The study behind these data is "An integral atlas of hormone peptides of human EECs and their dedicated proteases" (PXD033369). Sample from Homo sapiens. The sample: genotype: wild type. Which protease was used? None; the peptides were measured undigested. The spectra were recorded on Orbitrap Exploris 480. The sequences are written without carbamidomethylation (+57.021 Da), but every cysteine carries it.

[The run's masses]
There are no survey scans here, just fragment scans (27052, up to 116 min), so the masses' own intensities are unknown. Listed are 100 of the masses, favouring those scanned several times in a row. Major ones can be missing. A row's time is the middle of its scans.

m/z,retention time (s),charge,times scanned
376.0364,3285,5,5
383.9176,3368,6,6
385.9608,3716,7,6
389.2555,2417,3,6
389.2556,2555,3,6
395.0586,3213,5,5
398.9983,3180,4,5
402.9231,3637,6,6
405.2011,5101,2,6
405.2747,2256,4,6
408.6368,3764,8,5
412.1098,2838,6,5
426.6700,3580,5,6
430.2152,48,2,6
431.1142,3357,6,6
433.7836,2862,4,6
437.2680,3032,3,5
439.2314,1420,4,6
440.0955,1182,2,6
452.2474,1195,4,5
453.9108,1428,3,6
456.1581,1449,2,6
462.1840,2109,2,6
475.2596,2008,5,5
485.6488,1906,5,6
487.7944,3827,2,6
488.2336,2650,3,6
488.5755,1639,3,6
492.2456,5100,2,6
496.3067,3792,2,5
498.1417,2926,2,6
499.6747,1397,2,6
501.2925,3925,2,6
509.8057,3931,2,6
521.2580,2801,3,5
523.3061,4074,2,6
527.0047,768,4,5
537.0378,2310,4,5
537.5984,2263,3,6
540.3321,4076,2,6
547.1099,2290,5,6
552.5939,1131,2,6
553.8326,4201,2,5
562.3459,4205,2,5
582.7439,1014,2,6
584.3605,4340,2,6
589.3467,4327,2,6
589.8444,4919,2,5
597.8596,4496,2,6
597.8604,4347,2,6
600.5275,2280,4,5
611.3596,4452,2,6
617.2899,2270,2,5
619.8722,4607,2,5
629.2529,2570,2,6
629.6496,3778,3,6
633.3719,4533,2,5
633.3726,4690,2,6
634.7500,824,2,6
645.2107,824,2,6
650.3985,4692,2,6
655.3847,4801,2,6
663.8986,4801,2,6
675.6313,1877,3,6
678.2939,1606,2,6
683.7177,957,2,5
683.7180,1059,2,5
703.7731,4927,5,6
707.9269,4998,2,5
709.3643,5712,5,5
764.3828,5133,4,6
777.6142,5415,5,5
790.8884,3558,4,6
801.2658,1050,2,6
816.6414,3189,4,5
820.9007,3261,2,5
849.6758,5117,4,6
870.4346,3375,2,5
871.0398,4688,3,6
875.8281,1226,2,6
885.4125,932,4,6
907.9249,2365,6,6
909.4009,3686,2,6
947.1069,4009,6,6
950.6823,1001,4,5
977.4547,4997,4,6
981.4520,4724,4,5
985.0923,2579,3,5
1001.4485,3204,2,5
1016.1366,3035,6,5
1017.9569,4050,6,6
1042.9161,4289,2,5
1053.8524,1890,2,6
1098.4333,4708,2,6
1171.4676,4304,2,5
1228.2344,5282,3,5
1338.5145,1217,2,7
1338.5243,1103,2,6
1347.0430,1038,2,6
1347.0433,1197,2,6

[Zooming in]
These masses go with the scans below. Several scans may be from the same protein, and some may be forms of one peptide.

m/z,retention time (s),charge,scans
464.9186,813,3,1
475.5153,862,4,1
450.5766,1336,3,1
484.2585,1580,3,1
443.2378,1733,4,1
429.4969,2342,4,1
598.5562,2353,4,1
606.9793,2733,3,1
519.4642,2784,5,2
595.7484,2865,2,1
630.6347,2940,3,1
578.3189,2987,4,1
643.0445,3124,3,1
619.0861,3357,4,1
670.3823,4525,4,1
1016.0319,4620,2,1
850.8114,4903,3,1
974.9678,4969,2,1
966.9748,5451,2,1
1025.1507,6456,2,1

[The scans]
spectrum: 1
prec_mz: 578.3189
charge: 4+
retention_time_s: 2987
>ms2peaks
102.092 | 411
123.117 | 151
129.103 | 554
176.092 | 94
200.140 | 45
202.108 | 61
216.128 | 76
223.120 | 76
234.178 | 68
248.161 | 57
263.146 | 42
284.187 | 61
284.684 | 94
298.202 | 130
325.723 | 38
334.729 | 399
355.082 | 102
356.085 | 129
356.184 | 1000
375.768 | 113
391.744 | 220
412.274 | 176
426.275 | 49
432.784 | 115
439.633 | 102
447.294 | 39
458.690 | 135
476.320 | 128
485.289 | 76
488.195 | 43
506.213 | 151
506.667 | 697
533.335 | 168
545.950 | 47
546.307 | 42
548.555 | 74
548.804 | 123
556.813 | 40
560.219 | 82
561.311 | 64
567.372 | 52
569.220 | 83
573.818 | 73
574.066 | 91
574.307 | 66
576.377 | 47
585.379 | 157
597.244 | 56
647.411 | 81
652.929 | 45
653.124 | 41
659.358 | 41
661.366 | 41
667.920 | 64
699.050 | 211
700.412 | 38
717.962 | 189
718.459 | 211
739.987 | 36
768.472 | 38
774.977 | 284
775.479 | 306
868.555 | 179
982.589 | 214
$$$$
Sequence: SKDLLFRDDTKCLASIAKKT
Match confidence: 0.90
Alternatives: none found
Explained peaks: y18^3 699.050, parent-NH3^4 574.066, y6 647.411, parent-H2O^4 573.818, y2 248.161, y4 447.294

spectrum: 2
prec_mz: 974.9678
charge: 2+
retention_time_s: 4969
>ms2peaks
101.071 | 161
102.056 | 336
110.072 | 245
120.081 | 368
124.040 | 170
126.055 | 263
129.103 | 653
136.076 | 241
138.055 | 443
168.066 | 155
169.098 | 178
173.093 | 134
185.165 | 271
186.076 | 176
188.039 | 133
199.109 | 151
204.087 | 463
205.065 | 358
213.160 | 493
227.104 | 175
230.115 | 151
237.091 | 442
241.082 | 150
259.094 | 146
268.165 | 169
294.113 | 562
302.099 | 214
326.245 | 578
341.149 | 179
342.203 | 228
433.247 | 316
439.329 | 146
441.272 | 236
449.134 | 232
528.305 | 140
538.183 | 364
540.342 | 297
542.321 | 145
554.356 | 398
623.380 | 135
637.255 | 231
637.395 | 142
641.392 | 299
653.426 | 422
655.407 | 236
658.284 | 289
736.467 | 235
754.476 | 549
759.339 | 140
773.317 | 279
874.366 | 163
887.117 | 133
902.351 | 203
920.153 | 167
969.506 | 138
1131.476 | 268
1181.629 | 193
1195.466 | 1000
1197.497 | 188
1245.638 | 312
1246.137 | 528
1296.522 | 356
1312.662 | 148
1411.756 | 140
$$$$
Sequence: LVLLDVTPDQSMVDEGM[Oxidation]A
Match confidence: 0.99
Alternatives: none found
Explained peaks: y11 1195.466, b3 326.245, y3 294.113, b7 754.476, b2 213.160, y2 237.091, b6 653.426, b5 554.356, y5 538.183, y12 1296.522, imm. E 102.056, a2 185.165, internal VLLD 441.272, b7-H2O 736.467, internal DEGM[Oxidation] 449.134, y6 637.255, internal LLD 342.203, internal DEG 302.099, internal PDQ 341.149, imm. Q 101.071, y3-CH4SO 230.115, b4 439.329, b13 1411.756, y2-CH4SO 173.093

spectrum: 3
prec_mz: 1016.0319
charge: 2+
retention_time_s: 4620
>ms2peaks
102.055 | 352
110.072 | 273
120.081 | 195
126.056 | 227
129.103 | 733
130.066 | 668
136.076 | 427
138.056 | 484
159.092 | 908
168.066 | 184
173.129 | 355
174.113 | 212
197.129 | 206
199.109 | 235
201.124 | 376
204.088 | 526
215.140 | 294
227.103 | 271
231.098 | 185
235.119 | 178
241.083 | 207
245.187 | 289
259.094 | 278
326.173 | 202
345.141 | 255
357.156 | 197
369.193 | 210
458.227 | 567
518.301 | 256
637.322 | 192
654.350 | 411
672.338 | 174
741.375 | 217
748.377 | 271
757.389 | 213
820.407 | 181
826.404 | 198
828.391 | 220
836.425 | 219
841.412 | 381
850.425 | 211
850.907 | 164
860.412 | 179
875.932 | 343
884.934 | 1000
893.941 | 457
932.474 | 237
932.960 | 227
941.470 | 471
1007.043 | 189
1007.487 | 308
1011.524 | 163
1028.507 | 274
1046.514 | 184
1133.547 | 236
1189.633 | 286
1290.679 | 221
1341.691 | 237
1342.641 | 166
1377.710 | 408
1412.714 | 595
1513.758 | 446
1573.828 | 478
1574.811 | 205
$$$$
Sequence: ITENPVSTGEKNAATWSIL
Match confidence: 0.99
Alternatives: none found
Explained peaks: b17-H2O^2 884.934, imm. W 159.092, b14 1412.714, b4 458.227, y15 1573.828, b18-H2O^2 941.470, b17^2 893.941, b15 1513.758, b6 654.350, y13 1377.710, b16-H2O^2 841.412, internal SI 201.124, internal SI-CO 173.129, imm. E 102.055, b2 215.140, y2 245.187, y11 1189.633, b15-H2O^2 748.377, y4 518.301, internal TEN 345.141, y12 1290.679, b15^2 757.389, b16^2 850.425, b2-H2O 197.129, b3-H2O 326.173, b6-NH3 637.322, internal TE 231.098

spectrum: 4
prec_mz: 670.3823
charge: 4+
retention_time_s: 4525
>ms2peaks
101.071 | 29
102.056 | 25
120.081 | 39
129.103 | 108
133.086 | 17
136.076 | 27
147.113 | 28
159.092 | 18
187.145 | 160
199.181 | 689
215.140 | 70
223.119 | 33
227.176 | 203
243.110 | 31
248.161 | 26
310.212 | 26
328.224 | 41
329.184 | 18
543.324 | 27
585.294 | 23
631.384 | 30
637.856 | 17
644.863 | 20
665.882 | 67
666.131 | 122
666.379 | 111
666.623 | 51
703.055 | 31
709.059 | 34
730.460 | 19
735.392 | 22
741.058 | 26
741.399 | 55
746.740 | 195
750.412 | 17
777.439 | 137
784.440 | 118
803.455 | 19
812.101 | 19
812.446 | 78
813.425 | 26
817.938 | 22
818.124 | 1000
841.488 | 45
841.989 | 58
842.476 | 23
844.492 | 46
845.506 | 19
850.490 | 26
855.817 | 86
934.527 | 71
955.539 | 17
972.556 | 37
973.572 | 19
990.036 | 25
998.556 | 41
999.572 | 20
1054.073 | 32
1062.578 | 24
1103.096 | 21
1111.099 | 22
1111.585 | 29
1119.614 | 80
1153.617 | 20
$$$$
Sequence: LITINQQWKPIEELQNVQRVTK
Match confidence: 0.99
Alternatives: none found
Explained peaks: y20^3 818.124, a2 199.181, b2 227.176, y18^3 746.740, internal IT-CO 187.145, y13^2 777.439, parent-NH3^4 666.131, y19^3 784.440, b6-NH3 666.379, y1-H2O 129.103, y21^3 855.817, y18^2 1119.614, y15^2 934.527, internal IT 215.140, parent-H2O^4 665.882, y14^2+i 841.989, y7 844.492, y14^2 841.488, y16^2 998.556, b3 328.224, y8 972.556, y17-NH3^2 1054.073, internal NQ 243.110, y5 631.384, imm. Q 101.071, y1 147.113, y9^2 543.324, b3-H2O 310.212, y2 248.161, imm. E 102.056, y16-NH3^2 990.036, y17^2 1062.578, y18-NH3^2 1111.099, y6 730.460, internal TIN 329.184, imm. W 159.092, y8-NH3 955.539

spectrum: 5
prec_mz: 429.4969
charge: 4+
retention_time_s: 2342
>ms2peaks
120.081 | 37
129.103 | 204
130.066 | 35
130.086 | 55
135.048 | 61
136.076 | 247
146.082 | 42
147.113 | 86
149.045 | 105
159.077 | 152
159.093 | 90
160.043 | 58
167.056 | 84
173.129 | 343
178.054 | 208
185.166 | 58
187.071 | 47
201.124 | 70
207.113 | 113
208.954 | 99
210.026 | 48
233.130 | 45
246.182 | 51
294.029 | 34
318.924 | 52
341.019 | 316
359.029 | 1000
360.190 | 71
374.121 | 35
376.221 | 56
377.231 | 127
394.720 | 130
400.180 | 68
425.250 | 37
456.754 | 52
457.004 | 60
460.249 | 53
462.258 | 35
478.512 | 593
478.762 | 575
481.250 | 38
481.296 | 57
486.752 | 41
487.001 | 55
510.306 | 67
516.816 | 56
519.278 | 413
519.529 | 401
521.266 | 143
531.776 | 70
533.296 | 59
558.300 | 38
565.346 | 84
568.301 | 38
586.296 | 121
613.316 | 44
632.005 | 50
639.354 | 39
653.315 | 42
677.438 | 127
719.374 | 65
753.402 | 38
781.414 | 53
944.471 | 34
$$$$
Sequence: DAVRGSPAANVGVKVFK
Match confidence: 0.90
Alternatives: none found
Explained peaks: y1-H2O 129.103, a2 159.077, y6 677.438, y11^3 377.231, b6 586.296, y1 147.113, y11^2 565.346, y15^3 510.306, y9^2 481.296, y10^2 516.816, y3-NH3 376.221, y1-NH3 130.086, b2 187.071, a6 558.300, b5-H2O 481.250, imm. F 120.081, y13^3 425.250

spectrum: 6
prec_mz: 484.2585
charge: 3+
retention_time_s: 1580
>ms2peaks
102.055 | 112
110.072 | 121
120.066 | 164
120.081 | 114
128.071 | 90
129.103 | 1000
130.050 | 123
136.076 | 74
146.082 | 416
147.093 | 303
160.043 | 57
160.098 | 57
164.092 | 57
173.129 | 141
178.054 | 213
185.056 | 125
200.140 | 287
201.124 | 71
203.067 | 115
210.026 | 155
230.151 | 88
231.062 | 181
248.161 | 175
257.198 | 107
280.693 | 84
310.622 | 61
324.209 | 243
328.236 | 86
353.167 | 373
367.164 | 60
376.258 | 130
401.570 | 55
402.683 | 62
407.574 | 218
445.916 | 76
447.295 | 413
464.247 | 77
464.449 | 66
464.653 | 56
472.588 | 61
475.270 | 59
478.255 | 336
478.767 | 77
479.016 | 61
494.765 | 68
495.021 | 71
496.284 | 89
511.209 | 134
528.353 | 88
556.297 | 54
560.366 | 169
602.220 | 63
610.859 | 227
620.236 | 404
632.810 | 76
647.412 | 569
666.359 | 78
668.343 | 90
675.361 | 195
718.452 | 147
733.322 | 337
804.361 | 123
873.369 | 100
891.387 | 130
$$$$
Against scan 1, this peptide measures about 859.49 Da lighter. Shared peaks include scan 1's y2, y4 and y6.
Sequence: DDTKCLASIAKKT
Match confidence: 0.99
Alternatives: none found
Explained peaks: y6 647.412, y4 447.295, b5 620.236, b6 733.322, parent-H2O^3 478.255, internal AK 200.140, y6^2 324.209, y11^2 610.859, y11^3 407.574, b2 231.062, y2 248.161, y1 120.066, y7 718.452, internal SI-CO 173.129, y3 376.258, b8 891.387, b7 804.361, a2 203.067, y1-H2O 102.055, internal KK 257.198, y9^2 496.284, y2-H2O 230.151, internal AKK 328.236, y5^2 280.693, b12^2 666.359, y12^3 445.916, internal SI 201.124, b7^2 402.683, b5^2 310.622, b6^2 367.164

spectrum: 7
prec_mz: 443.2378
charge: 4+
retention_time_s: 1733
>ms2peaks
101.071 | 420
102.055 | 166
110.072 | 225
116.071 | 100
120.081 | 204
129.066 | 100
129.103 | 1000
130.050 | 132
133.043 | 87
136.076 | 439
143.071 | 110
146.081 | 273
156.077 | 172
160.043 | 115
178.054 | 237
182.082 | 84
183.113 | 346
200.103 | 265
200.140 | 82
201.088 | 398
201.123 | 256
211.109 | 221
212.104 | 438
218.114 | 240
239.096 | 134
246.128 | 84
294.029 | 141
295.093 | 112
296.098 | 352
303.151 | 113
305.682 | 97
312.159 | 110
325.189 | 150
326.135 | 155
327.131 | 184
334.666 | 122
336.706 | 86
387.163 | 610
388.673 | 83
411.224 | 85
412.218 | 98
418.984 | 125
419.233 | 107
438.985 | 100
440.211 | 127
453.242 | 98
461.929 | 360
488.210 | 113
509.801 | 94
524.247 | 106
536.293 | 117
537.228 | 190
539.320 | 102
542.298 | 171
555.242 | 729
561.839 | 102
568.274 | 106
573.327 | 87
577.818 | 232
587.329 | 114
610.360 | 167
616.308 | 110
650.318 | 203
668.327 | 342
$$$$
Sequence: RDDTKCLASIAKKTY
Match confidence: 0.99
Alternatives: none found
Explained peaks: b3 387.163, imm. Y 136.076, y12^3 461.929, y10^2 577.818, y5 610.360, b4 488.210, b5 616.308, b9^2 524.247, y4 539.320, parent-NH3^4 438.985, y5^2 305.682, imm. C(cam) 133.043, y3 411.224, y1 182.082, b6^2 388.673

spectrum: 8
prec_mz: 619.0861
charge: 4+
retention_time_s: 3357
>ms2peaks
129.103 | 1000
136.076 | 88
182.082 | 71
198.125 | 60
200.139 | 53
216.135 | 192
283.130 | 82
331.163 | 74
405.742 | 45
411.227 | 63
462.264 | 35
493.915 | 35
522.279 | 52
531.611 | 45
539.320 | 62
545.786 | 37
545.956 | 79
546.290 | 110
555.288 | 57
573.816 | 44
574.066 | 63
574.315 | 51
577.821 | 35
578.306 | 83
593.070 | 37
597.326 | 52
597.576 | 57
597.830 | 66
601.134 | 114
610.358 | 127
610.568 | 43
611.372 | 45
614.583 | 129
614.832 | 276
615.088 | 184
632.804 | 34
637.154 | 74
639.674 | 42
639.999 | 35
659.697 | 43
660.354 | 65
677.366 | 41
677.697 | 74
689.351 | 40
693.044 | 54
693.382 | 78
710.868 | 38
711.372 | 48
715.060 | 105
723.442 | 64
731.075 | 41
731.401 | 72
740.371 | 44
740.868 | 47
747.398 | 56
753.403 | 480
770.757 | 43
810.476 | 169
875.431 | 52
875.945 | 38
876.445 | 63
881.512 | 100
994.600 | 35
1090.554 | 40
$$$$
Against scan 1, the neutral mass is about 163.07 Da heavier. Moved by the same mass, divided by the ion's charge: that scan's y2 to 411.227 (y3 here), y4 to 610.358 (y5 here), y6 to 810.476 (y7 here), y18^3 to 753.403 (y19^3 here).
Sequence: SKDLLFRDDTKCLASIAKKTY
Match confidence: 0.99
Alternatives: none found
Explained peaks: y19^3 753.403, parent-NH3^4 614.832, b2 216.135, parent-NH3^4+i 615.088, y7 810.476, parent-H2O^4 614.583, y5 610.358, y18^3 715.060, y8 881.512, imm. Y 136.076, y2 283.130, y17^3+i 677.697, b3 331.163, y1 182.082, y20^4+2i 597.830, b11^2 660.354, y6 723.442, b15^2+i 876.445, y3 411.227, y4 539.320, b2-H2O 198.125, b14^3 555.288, y20^4+i 597.576, internal AK 200.139, y20^4 597.326, b12^2+i 740.868, y7^2 405.742, b13^3 531.611, b12^2 740.371, y16^3 639.674, y17^3 677.366, b19^3 731.075, b9 1090.554, b15^2 875.945, b9^2 545.786, y10^2 577.821, b12^3 493.915, y9 994.600

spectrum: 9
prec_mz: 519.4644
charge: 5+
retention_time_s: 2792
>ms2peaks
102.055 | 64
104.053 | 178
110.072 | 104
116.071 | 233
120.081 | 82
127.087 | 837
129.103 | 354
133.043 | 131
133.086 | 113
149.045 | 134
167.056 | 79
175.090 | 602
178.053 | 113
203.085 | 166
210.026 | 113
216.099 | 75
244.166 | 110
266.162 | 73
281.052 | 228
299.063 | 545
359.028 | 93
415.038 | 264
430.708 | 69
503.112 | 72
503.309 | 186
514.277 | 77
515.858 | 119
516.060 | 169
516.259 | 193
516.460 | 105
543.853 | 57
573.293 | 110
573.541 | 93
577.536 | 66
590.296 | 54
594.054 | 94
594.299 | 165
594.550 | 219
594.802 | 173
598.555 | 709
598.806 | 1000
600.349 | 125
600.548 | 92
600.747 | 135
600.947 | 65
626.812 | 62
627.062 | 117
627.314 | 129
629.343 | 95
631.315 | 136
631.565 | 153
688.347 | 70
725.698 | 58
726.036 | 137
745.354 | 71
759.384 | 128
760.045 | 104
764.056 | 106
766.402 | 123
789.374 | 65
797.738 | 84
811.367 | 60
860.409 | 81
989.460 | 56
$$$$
Sequence: AMTNLRQCSTSKLLEACTFHKP
Match confidence: 0.90
Alternatives: none found
Explained peaks: a2 175.090, y1 116.071, parent-NH3^5+i 516.259, imm. M 104.053, parent-NH3^5 516.060, b2 203.085, y18^3 726.036, imm. C(cam) 133.043, y13^2 766.402, parent-H2O^5 515.858, y2 244.166, y19^3 764.056, parent-NH3^5+2i 516.460, imm. H 110.072, y5 629.343, y20^3 797.738, imm. F 120.081, y7 860.409, internal TFHK 514.277, y17^3 688.347, y7^2 430.708, y6 789.374, imm. E 102.055, y8 989.460

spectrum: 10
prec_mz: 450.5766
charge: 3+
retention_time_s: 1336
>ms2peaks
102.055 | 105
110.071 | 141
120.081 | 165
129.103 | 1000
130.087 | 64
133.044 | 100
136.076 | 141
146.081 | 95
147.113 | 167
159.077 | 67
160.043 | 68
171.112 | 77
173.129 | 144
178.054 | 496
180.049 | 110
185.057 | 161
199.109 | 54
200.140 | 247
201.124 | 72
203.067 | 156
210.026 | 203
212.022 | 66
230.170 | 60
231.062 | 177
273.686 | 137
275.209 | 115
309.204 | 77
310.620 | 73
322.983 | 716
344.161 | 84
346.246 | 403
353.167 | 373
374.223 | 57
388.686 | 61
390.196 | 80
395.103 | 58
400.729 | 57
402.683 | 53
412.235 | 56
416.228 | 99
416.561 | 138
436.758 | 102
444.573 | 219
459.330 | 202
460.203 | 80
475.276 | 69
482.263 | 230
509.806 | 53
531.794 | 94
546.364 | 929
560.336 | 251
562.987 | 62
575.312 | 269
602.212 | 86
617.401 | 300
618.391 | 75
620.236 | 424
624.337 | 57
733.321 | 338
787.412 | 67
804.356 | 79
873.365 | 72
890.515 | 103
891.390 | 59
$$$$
Relative to scan 6, the neutral mass is about 101.05 Da lighter. The peaks in common include scan 6's b2, b5, b5^2, b6, b7, b7^2 and b8. Moved by the same mass, divided by the ion's charge: scan 6's y2 to 147.113 (y1 here), y3 to 275.209 (y2 here), y4 to 346.246 (y3 here), y5^2 to 230.170 (y4^2 here), y6 to 546.364 (y5 here).
Sequence: DDTKCLASIAKK
Match confidence: 0.99
Alternatives: none found
Explained peaks: y1-H2O 129.103, y5 546.364, b5 620.236, y3 346.246, b6 733.321, y6 617.401, y10^2 560.336, internal AK 200.140, parent-H2O^3 444.573, y4 459.330, b2 231.062, y1 147.113, a2 203.067, internal SI-CO 173.129, y5^2 273.686, y2 275.209, y8 890.515, y8-H2O^2 436.758, imm. C(cam) 133.044, b4 460.203, b7 804.356, y6^2 309.204, b5^2 310.620, internal SI 201.124, internal AS 159.077, y1-NH3 130.087, y4^2 230.170, b8 891.390, y11^3 412.235, b7^2 402.683, y9^2 509.806

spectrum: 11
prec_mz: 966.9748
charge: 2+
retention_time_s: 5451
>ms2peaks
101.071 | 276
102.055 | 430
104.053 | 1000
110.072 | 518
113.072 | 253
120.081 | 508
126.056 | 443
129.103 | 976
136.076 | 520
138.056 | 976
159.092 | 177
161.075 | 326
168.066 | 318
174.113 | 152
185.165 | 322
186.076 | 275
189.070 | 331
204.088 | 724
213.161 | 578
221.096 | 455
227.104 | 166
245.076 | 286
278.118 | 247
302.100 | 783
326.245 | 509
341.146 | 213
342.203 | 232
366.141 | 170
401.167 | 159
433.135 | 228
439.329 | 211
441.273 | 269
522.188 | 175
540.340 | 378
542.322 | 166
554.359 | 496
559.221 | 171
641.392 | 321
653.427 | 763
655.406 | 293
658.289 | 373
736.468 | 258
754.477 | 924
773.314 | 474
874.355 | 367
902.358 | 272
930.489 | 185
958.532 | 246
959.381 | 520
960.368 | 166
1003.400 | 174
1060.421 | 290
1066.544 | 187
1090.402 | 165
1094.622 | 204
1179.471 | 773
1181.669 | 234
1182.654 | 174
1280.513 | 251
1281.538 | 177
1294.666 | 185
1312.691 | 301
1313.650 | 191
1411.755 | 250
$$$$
Compared with scan 2, this peptide measures about 15.99 Da lighter. The peaks in common include that scan's b2, b3, b4, b5, b6, b7 and b13. Shifted by that mass: that scan's y5 to 522.188, y11 to 1179.471, y12 to 1280.513.
Sequence: LVLLDVTPDQSMVDEGMA
Match confidence: 0.99
Alternatives: none found
Explained peaks: imm. M 104.053, b7 754.477, internal DEG 302.100, y11 1179.471, b6 653.427, b2 213.161, b3 326.245, b5 554.359, y2 221.096, imm. E 102.055, internal PDQSMV 658.289, a2 185.165, b12 1312.691, imm. Q 101.071, internal VLLD 441.273, b7-H2O 736.468, y12 1280.513, b13 1411.755, y3 278.118, internal LLD 342.203, internal PDQ 341.146, b4 439.329, b10 1094.622, b12-H2O 1294.666, y5 522.188, internal PDQSM 559.221, internal VDEG 401.167

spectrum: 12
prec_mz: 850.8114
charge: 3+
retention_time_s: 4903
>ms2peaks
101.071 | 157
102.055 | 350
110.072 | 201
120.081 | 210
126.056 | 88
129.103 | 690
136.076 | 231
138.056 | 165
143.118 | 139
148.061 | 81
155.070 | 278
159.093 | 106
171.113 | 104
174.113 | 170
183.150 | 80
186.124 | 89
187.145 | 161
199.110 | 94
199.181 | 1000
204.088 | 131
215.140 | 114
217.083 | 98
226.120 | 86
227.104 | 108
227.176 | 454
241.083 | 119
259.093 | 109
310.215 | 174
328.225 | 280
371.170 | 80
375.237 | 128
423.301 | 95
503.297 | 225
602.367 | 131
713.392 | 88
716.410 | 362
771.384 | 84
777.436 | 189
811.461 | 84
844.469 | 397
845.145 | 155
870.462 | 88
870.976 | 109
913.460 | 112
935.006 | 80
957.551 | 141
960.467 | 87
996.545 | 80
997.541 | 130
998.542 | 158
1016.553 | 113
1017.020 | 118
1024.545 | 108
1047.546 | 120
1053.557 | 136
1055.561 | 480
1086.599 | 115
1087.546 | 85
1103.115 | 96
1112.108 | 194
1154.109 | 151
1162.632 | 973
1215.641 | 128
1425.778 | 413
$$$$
Compared with scan 4, the neutral mass is about 128.09 Da lighter. Shared peaks include scan 4's b2 and b3. Moved by the same mass, divided by the ion's charge: scan 4's y5 to 503.297 (y4 here), y6 to 602.367 (y5 here), y7 to 716.410 (y6 here), y8 to 844.469 (y7 here), y13^2 to 713.392 (y12^2 here).
Sequence: LITINQQWKPIEELQNVQRVT
Match confidence: 0.99
Alternatives: none found
Explained peaks: a2 199.181, y19^2 1162.632, y17^2 1055.561, b2 227.176, y12 1425.778, y7 844.469, y6 716.410, y1-H2O 102.055, b3 328.225, y4 503.297, y18^2 1112.108, y13^2 777.436, b3-H2O 310.215, internal IT-CO 187.145, y16^2 998.542, imm. Q 101.071, parent-NH3^3 845.145, y19-NH3^2 1154.109, y8 957.551, y5 602.367, b8 997.541, y10 1215.641, y3 375.237, internal EE-H2O 241.083, y9 1086.599, internal IT 215.140, internal EE 259.093, imm. W 159.093, b4-H2O 423.301, y12^2 713.392, b7 811.461, internal NQQ 371.170

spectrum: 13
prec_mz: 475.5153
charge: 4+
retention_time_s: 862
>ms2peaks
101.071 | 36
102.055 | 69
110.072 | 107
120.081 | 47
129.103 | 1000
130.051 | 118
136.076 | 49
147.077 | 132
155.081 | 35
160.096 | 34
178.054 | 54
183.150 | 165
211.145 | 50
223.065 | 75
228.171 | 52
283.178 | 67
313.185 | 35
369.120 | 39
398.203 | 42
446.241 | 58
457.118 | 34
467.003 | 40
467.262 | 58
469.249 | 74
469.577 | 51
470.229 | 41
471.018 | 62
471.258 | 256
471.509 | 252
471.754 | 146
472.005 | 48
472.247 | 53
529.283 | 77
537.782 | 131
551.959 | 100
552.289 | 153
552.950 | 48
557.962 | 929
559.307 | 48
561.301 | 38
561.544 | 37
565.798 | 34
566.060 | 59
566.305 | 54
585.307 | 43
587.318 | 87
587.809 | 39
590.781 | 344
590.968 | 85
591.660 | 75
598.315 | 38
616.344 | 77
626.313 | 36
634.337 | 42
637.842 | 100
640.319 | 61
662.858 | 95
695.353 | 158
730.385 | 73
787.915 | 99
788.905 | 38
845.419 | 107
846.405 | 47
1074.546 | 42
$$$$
Sequence: KVPGKDTVTKDNGIRPSS
Match confidence: 0.99
Alternatives: none found
Explained peaks: y16^3 557.962, parent-NH3^4 471.258, parent-NH3^4+i 471.509, y13^2 695.353, y10^2 537.782, y8 845.419, y12^2 637.842, y15^2 787.915, y11^2 587.318, y6 616.344, y7 730.385, internal PGK 283.178, parent-H2O^4 471.018, y4 446.241, b2 228.171, b2-NH3 211.145, internal PGKD 398.203, y10 1074.546, b6^2 313.185

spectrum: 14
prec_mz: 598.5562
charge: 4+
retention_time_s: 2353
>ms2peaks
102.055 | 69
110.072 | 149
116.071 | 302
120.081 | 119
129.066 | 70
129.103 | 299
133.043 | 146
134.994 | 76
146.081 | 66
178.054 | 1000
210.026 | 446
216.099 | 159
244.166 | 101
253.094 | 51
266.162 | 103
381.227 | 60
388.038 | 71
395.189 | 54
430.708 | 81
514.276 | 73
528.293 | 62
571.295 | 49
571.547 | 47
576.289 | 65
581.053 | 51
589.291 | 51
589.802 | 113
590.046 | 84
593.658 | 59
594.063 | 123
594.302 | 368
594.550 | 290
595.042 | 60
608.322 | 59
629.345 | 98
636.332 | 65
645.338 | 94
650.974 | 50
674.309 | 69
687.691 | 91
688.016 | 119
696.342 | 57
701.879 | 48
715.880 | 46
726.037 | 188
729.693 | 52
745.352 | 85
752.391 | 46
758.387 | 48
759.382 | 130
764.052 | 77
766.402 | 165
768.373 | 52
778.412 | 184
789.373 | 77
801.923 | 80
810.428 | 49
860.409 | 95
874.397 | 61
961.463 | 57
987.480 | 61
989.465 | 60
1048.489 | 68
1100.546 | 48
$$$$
Relative to scan 9, this peptide measures about 202.09 Da lighter. Shared peaks include that scan's y1, y2, y5, y6, y8, y18^3 and y19^3.
Sequence: TNLRQCSTSKLLEACTFHKP
Match confidence: 0.99
Alternatives: none found
Explained peaks: parent-NH3^4 594.302, y1 116.071, parent-NH3^4+i 594.550, y18^3 726.037, b13^2 766.402, b2 216.099, imm. H 110.072, imm. C(cam) 133.043, b19^3 759.382, imm. F 120.081, y2 244.166, y5 629.345, b7 860.409, b11^2 645.338, b7^2 430.708, b14^2 801.923, y6 789.373, y19^3 764.052, internal TFHK 514.276, imm. E 102.055, b9 1048.489, b11-H2O^2 636.332, y4 528.293, y8 989.465, y3 381.227, y10^2 608.322, b8 961.463, y6^2 395.189, b12^2 701.879, y12^2 715.880

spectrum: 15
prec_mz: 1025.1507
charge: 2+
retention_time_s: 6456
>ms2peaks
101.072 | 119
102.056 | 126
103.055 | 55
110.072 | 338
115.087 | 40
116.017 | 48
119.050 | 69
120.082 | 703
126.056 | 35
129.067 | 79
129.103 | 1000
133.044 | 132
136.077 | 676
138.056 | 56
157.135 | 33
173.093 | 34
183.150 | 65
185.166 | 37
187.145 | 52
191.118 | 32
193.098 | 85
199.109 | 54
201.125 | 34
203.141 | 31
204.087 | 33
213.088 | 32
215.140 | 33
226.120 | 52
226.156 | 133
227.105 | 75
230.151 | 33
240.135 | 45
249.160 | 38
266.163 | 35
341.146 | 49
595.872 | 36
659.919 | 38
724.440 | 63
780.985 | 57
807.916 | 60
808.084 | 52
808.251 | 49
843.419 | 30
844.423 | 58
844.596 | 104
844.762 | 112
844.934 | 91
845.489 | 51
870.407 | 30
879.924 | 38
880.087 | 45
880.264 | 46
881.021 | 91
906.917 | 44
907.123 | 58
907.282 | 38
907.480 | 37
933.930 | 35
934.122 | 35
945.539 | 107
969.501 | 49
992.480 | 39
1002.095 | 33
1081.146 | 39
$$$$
Sequence: no peptide assigned

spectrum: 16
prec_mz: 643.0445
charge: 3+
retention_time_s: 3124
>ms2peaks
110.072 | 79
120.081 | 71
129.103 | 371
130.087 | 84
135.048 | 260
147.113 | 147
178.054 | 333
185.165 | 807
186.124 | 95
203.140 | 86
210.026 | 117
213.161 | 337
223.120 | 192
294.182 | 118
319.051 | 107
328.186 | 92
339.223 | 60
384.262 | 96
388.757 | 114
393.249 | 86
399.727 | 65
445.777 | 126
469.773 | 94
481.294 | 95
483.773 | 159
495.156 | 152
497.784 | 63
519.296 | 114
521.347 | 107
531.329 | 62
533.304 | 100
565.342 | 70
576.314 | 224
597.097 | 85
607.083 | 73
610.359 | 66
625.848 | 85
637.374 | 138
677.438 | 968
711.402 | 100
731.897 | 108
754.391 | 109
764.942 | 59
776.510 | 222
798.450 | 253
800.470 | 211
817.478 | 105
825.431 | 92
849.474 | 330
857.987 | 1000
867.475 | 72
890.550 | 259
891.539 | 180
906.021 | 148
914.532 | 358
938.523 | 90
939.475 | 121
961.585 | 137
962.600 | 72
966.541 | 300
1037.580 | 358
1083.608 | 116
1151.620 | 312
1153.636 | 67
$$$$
Compared with scan 5, this peptide measures about 212.15 Da heavier. Recurring here: that scan's y1, y6, y9^2 and y11^2. Shifted by that mass: scan 5's b6 to 798.450 (b8 here).
Sequence: VLDAVRGSPAANVGVKVFK
Match confidence: 0.99
Alternatives: none found
Explained peaks: y17^2 857.987, y6 677.438, a2 185.165, y1-H2O 129.103, y18^2 914.532, b11 1037.580, b2 213.161, y17-NH3^2 849.474, b12 1151.620, b10 966.541, y8 890.550, b8 798.450, b12^2 576.314, y7 776.510, y16^2 800.470, b10^2 483.773, y18-NH3^2 906.021, y1 147.113, y13^2 637.374, y9 961.585, y8^2 445.777, y2 294.182, y7^2 388.757, b11^2 519.296, y4 521.347, b17^2 817.478, internal VGVK 384.262, y9^2 481.294, b3 328.186, y3 393.249, b13^2 625.848, y1-NH3 130.087, imm. F 120.081, y11^2 565.342, b8^2 399.727, y6^2 339.223

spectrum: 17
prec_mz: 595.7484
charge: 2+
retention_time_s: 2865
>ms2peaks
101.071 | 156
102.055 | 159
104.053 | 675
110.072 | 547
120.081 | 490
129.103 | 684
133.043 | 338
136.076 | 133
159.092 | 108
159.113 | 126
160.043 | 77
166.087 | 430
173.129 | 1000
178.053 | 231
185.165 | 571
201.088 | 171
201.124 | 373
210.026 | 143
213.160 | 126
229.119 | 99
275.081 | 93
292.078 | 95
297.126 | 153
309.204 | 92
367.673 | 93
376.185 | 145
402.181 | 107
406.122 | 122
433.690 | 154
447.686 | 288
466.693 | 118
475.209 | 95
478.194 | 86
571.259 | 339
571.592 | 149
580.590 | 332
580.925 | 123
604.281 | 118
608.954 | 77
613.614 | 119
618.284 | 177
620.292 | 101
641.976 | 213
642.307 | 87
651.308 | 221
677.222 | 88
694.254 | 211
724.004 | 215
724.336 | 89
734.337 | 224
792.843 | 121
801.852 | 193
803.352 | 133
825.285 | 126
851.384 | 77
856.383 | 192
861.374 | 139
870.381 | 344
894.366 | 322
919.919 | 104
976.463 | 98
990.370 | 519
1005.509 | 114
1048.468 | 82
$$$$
Sequence: TVKCMNCMF
Match confidence: 0.99
Alternatives: none found
Explained peaks: a2 173.129, imm. M 104.053, y7 990.370, imm. F 120.081, y1 166.087, b2 201.124, imm. C(cam) 133.043, b7 894.366, b7^2 447.686, b6 734.337, y2 297.126, internal CMN 406.122, b5 620.292, b6^2 367.673

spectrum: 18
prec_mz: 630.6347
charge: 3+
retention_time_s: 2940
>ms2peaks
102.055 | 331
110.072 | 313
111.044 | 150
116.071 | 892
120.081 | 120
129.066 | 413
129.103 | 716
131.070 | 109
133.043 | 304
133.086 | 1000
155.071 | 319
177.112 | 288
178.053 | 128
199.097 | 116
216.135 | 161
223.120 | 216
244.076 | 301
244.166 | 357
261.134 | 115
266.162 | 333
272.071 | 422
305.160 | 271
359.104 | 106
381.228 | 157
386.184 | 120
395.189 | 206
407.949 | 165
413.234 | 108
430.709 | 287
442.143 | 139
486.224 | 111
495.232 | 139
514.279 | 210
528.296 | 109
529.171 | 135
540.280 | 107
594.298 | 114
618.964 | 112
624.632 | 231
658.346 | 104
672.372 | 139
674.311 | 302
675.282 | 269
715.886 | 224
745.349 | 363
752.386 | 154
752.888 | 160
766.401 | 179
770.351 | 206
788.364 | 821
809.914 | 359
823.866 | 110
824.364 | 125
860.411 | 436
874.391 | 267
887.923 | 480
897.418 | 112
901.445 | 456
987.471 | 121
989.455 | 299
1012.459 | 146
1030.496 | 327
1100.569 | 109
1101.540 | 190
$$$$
Compared with scan 14, the neutral mass is about 501.31 Da lighter. The peaks in common include scan 14's y1, y2, y3, y4, y6^2, y8 and y12^2. Moved by the same mass: scan 14's b7 to 359.104 (b3 here).
Sequence: [Gln->pyro-Glu]-QCSTSKLLEACTFHKP
Match confidence: 0.99
Alternatives: none found
Explained peaks: y1 116.071, b7 788.364, b15^2 887.923, b8 901.445, y7 860.411, b2 272.071, y14^2 809.914, y2 244.166, internal HK 266.162, imm. E 102.055, b9 1030.496, imm. H 110.072, imm. C(cam) 133.043, a2 244.076, y8 989.455, y7^2 430.709, b6 675.282, parent-H2O^3 624.632, y12^2 715.886, internal TFHK 514.279, b7-H2O 770.351, y6^2 395.189, b10 1101.540, y13^2 766.401, internal SK 216.135, y3 381.228, y8^2 495.232, y11^2 672.372, b4-H2O 442.143, b5-H2O 529.171, b14^2+i 824.364, imm. F 120.081, y6-H2O^2 386.184, y8-H2O^2 486.224, b14^2 823.866, y4 528.296, internal FHK 413.234, y14^3 540.280, b3 359.104

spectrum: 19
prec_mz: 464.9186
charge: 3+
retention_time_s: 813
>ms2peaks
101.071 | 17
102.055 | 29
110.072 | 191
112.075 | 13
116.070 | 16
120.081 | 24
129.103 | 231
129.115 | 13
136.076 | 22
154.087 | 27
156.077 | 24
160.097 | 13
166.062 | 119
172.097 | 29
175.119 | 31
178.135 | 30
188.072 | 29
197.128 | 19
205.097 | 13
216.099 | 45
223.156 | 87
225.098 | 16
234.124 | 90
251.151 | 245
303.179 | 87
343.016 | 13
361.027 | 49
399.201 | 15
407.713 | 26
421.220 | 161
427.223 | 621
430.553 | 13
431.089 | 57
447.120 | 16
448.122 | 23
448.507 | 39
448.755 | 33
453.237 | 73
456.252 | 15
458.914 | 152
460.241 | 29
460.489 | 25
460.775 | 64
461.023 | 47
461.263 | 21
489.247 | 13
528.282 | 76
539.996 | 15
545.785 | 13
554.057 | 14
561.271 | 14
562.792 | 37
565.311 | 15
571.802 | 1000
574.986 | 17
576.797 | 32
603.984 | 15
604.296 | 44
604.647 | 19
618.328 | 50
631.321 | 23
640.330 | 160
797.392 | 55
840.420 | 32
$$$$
Sequence: LHSQIPREEQR
Match confidence: 0.99
Alternatives: none found
Explained peaks: y9^2 571.802, y10^3 427.223, b2 251.151, imm. H 110.072, y10^2 640.330, parent-H2O^3 458.914, a2 223.156, y2 303.179, y8^2 528.282, y6-NH3 797.392, internal SQ 216.099, y9-H2O^2 562.792, y1 175.119, imm. E 102.055, y6^2 407.713, y10-H2O^2 631.321, imm. Q 101.071, internal HS 225.098, y6-NH3^2 399.201, imm. R 129.115, b9^2 545.785

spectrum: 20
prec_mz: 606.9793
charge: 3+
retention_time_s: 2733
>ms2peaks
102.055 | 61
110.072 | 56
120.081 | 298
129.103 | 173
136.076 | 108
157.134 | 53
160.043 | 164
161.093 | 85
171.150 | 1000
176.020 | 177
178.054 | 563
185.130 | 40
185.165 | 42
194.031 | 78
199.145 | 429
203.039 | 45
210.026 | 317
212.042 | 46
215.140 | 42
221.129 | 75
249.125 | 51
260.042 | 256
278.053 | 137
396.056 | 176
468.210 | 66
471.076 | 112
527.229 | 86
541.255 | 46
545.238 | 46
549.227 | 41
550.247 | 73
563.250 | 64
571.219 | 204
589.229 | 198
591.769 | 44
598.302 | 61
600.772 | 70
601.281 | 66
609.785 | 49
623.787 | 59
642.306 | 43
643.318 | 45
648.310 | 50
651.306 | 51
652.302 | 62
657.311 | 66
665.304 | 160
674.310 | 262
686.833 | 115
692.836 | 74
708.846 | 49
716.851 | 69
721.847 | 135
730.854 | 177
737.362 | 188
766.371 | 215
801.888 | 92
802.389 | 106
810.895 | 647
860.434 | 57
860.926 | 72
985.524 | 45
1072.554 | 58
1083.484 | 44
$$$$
Sequence: VVFTANDSGPRHYTIAA
Match confidence: 0.99
Alternatives: none found
Explained peaks: a2 171.150, y15^2 810.895, b2 199.145, imm. F 120.081, y14^2 737.362, y13^2 686.833, imm. Y 136.076, y15-NH3^2 802.389, y15-H2O^2 801.888, y2 161.093, y10 1072.554, y16^2 860.434, imm. H 110.072, y9 985.524, y12-H2O^2 642.306

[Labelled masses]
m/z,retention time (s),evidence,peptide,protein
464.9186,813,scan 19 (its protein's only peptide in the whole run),LHSQIPREEQR,DHX9 (rests on one peptide)
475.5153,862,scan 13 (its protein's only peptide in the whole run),KVPGKDTVTKDNGIRPSS,HADHB (rests on one peptide)
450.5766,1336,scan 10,DDTKCLASIAKK,"TF of Bos taurus, a contaminant"
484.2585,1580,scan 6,DDTKCLASIAKKT,"TF of Bos taurus, a contaminant"
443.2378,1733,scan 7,RDDTKCLASIAKKTY,"TF of Bos taurus, a contaminant"
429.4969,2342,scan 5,DAVRGSPAANVGVKVFK,"TTR of Bos taurus, a contaminant"
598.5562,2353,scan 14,TNLRQCSTSKLLEACTFHKP,"TF of Bos taurus, a contaminant"
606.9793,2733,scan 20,VVFTANDSGPRHYTIAA,"TTR of Bos taurus, a contaminant"
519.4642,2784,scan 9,AMTNLRQCSTSKLLEACTFHKP,"TF of Bos taurus, a contaminant"
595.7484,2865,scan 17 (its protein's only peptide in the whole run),TVKCMNCMF,TWSG1 (rests on one peptide)
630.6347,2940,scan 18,[Gln->pyro-Glu]-QCSTSKLLEACTFHKP,"TF of Bos taurus, a contaminant"
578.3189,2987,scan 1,SKDLLFRDDTKCLASIAKKT,"TF of Bos taurus, a contaminant"
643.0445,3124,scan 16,VLDAVRGSPAANVGVKVFK,"TTR of Bos taurus, a contaminant"
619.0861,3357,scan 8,SKDLLFRDDTKCLASIAKKTY,"TF of Bos taurus, a contaminant"
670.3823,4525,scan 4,LITINQQWKPIEELQNVQRVTK,NMES1
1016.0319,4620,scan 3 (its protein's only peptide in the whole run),ITENPVSTGEKNAATWSIL,ICOSLG (rests on one peptide)
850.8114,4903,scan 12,LITINQQWKPIEELQNVQRVT,NMES1
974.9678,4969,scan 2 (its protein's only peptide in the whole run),LVLLDVTPDQSMVDEGM[Oxidation]A,IARS1 (rests on one peptide)
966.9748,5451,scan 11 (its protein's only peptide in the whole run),LVLLDVTPDQSMVDEGMA,IARS1 (rests on one peptide)
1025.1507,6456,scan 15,unassigned,-

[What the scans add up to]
- Scans 1, 6, 7, 8, 9, 10, 14 and 18: 8 peptides of Serotransferrin (TF, Q29443, Bos taurus), a common contaminant. These scans cover residues 652-672 and 683-704 of its 704 residues.
- Scans 4 and 12: 2 peptides of Normal mucosa of esophagus-specific gene 1 protein (NMES1, Q9C002). These scans cover residues 62-83 of its 83 residues.
- Scans 5, 16 and 20: 3 peptides of Transthyretin (TTR, O46375, Bos taurus), a common contaminant. These scans cover residues 36-54 and 113-129 of its 147 residues.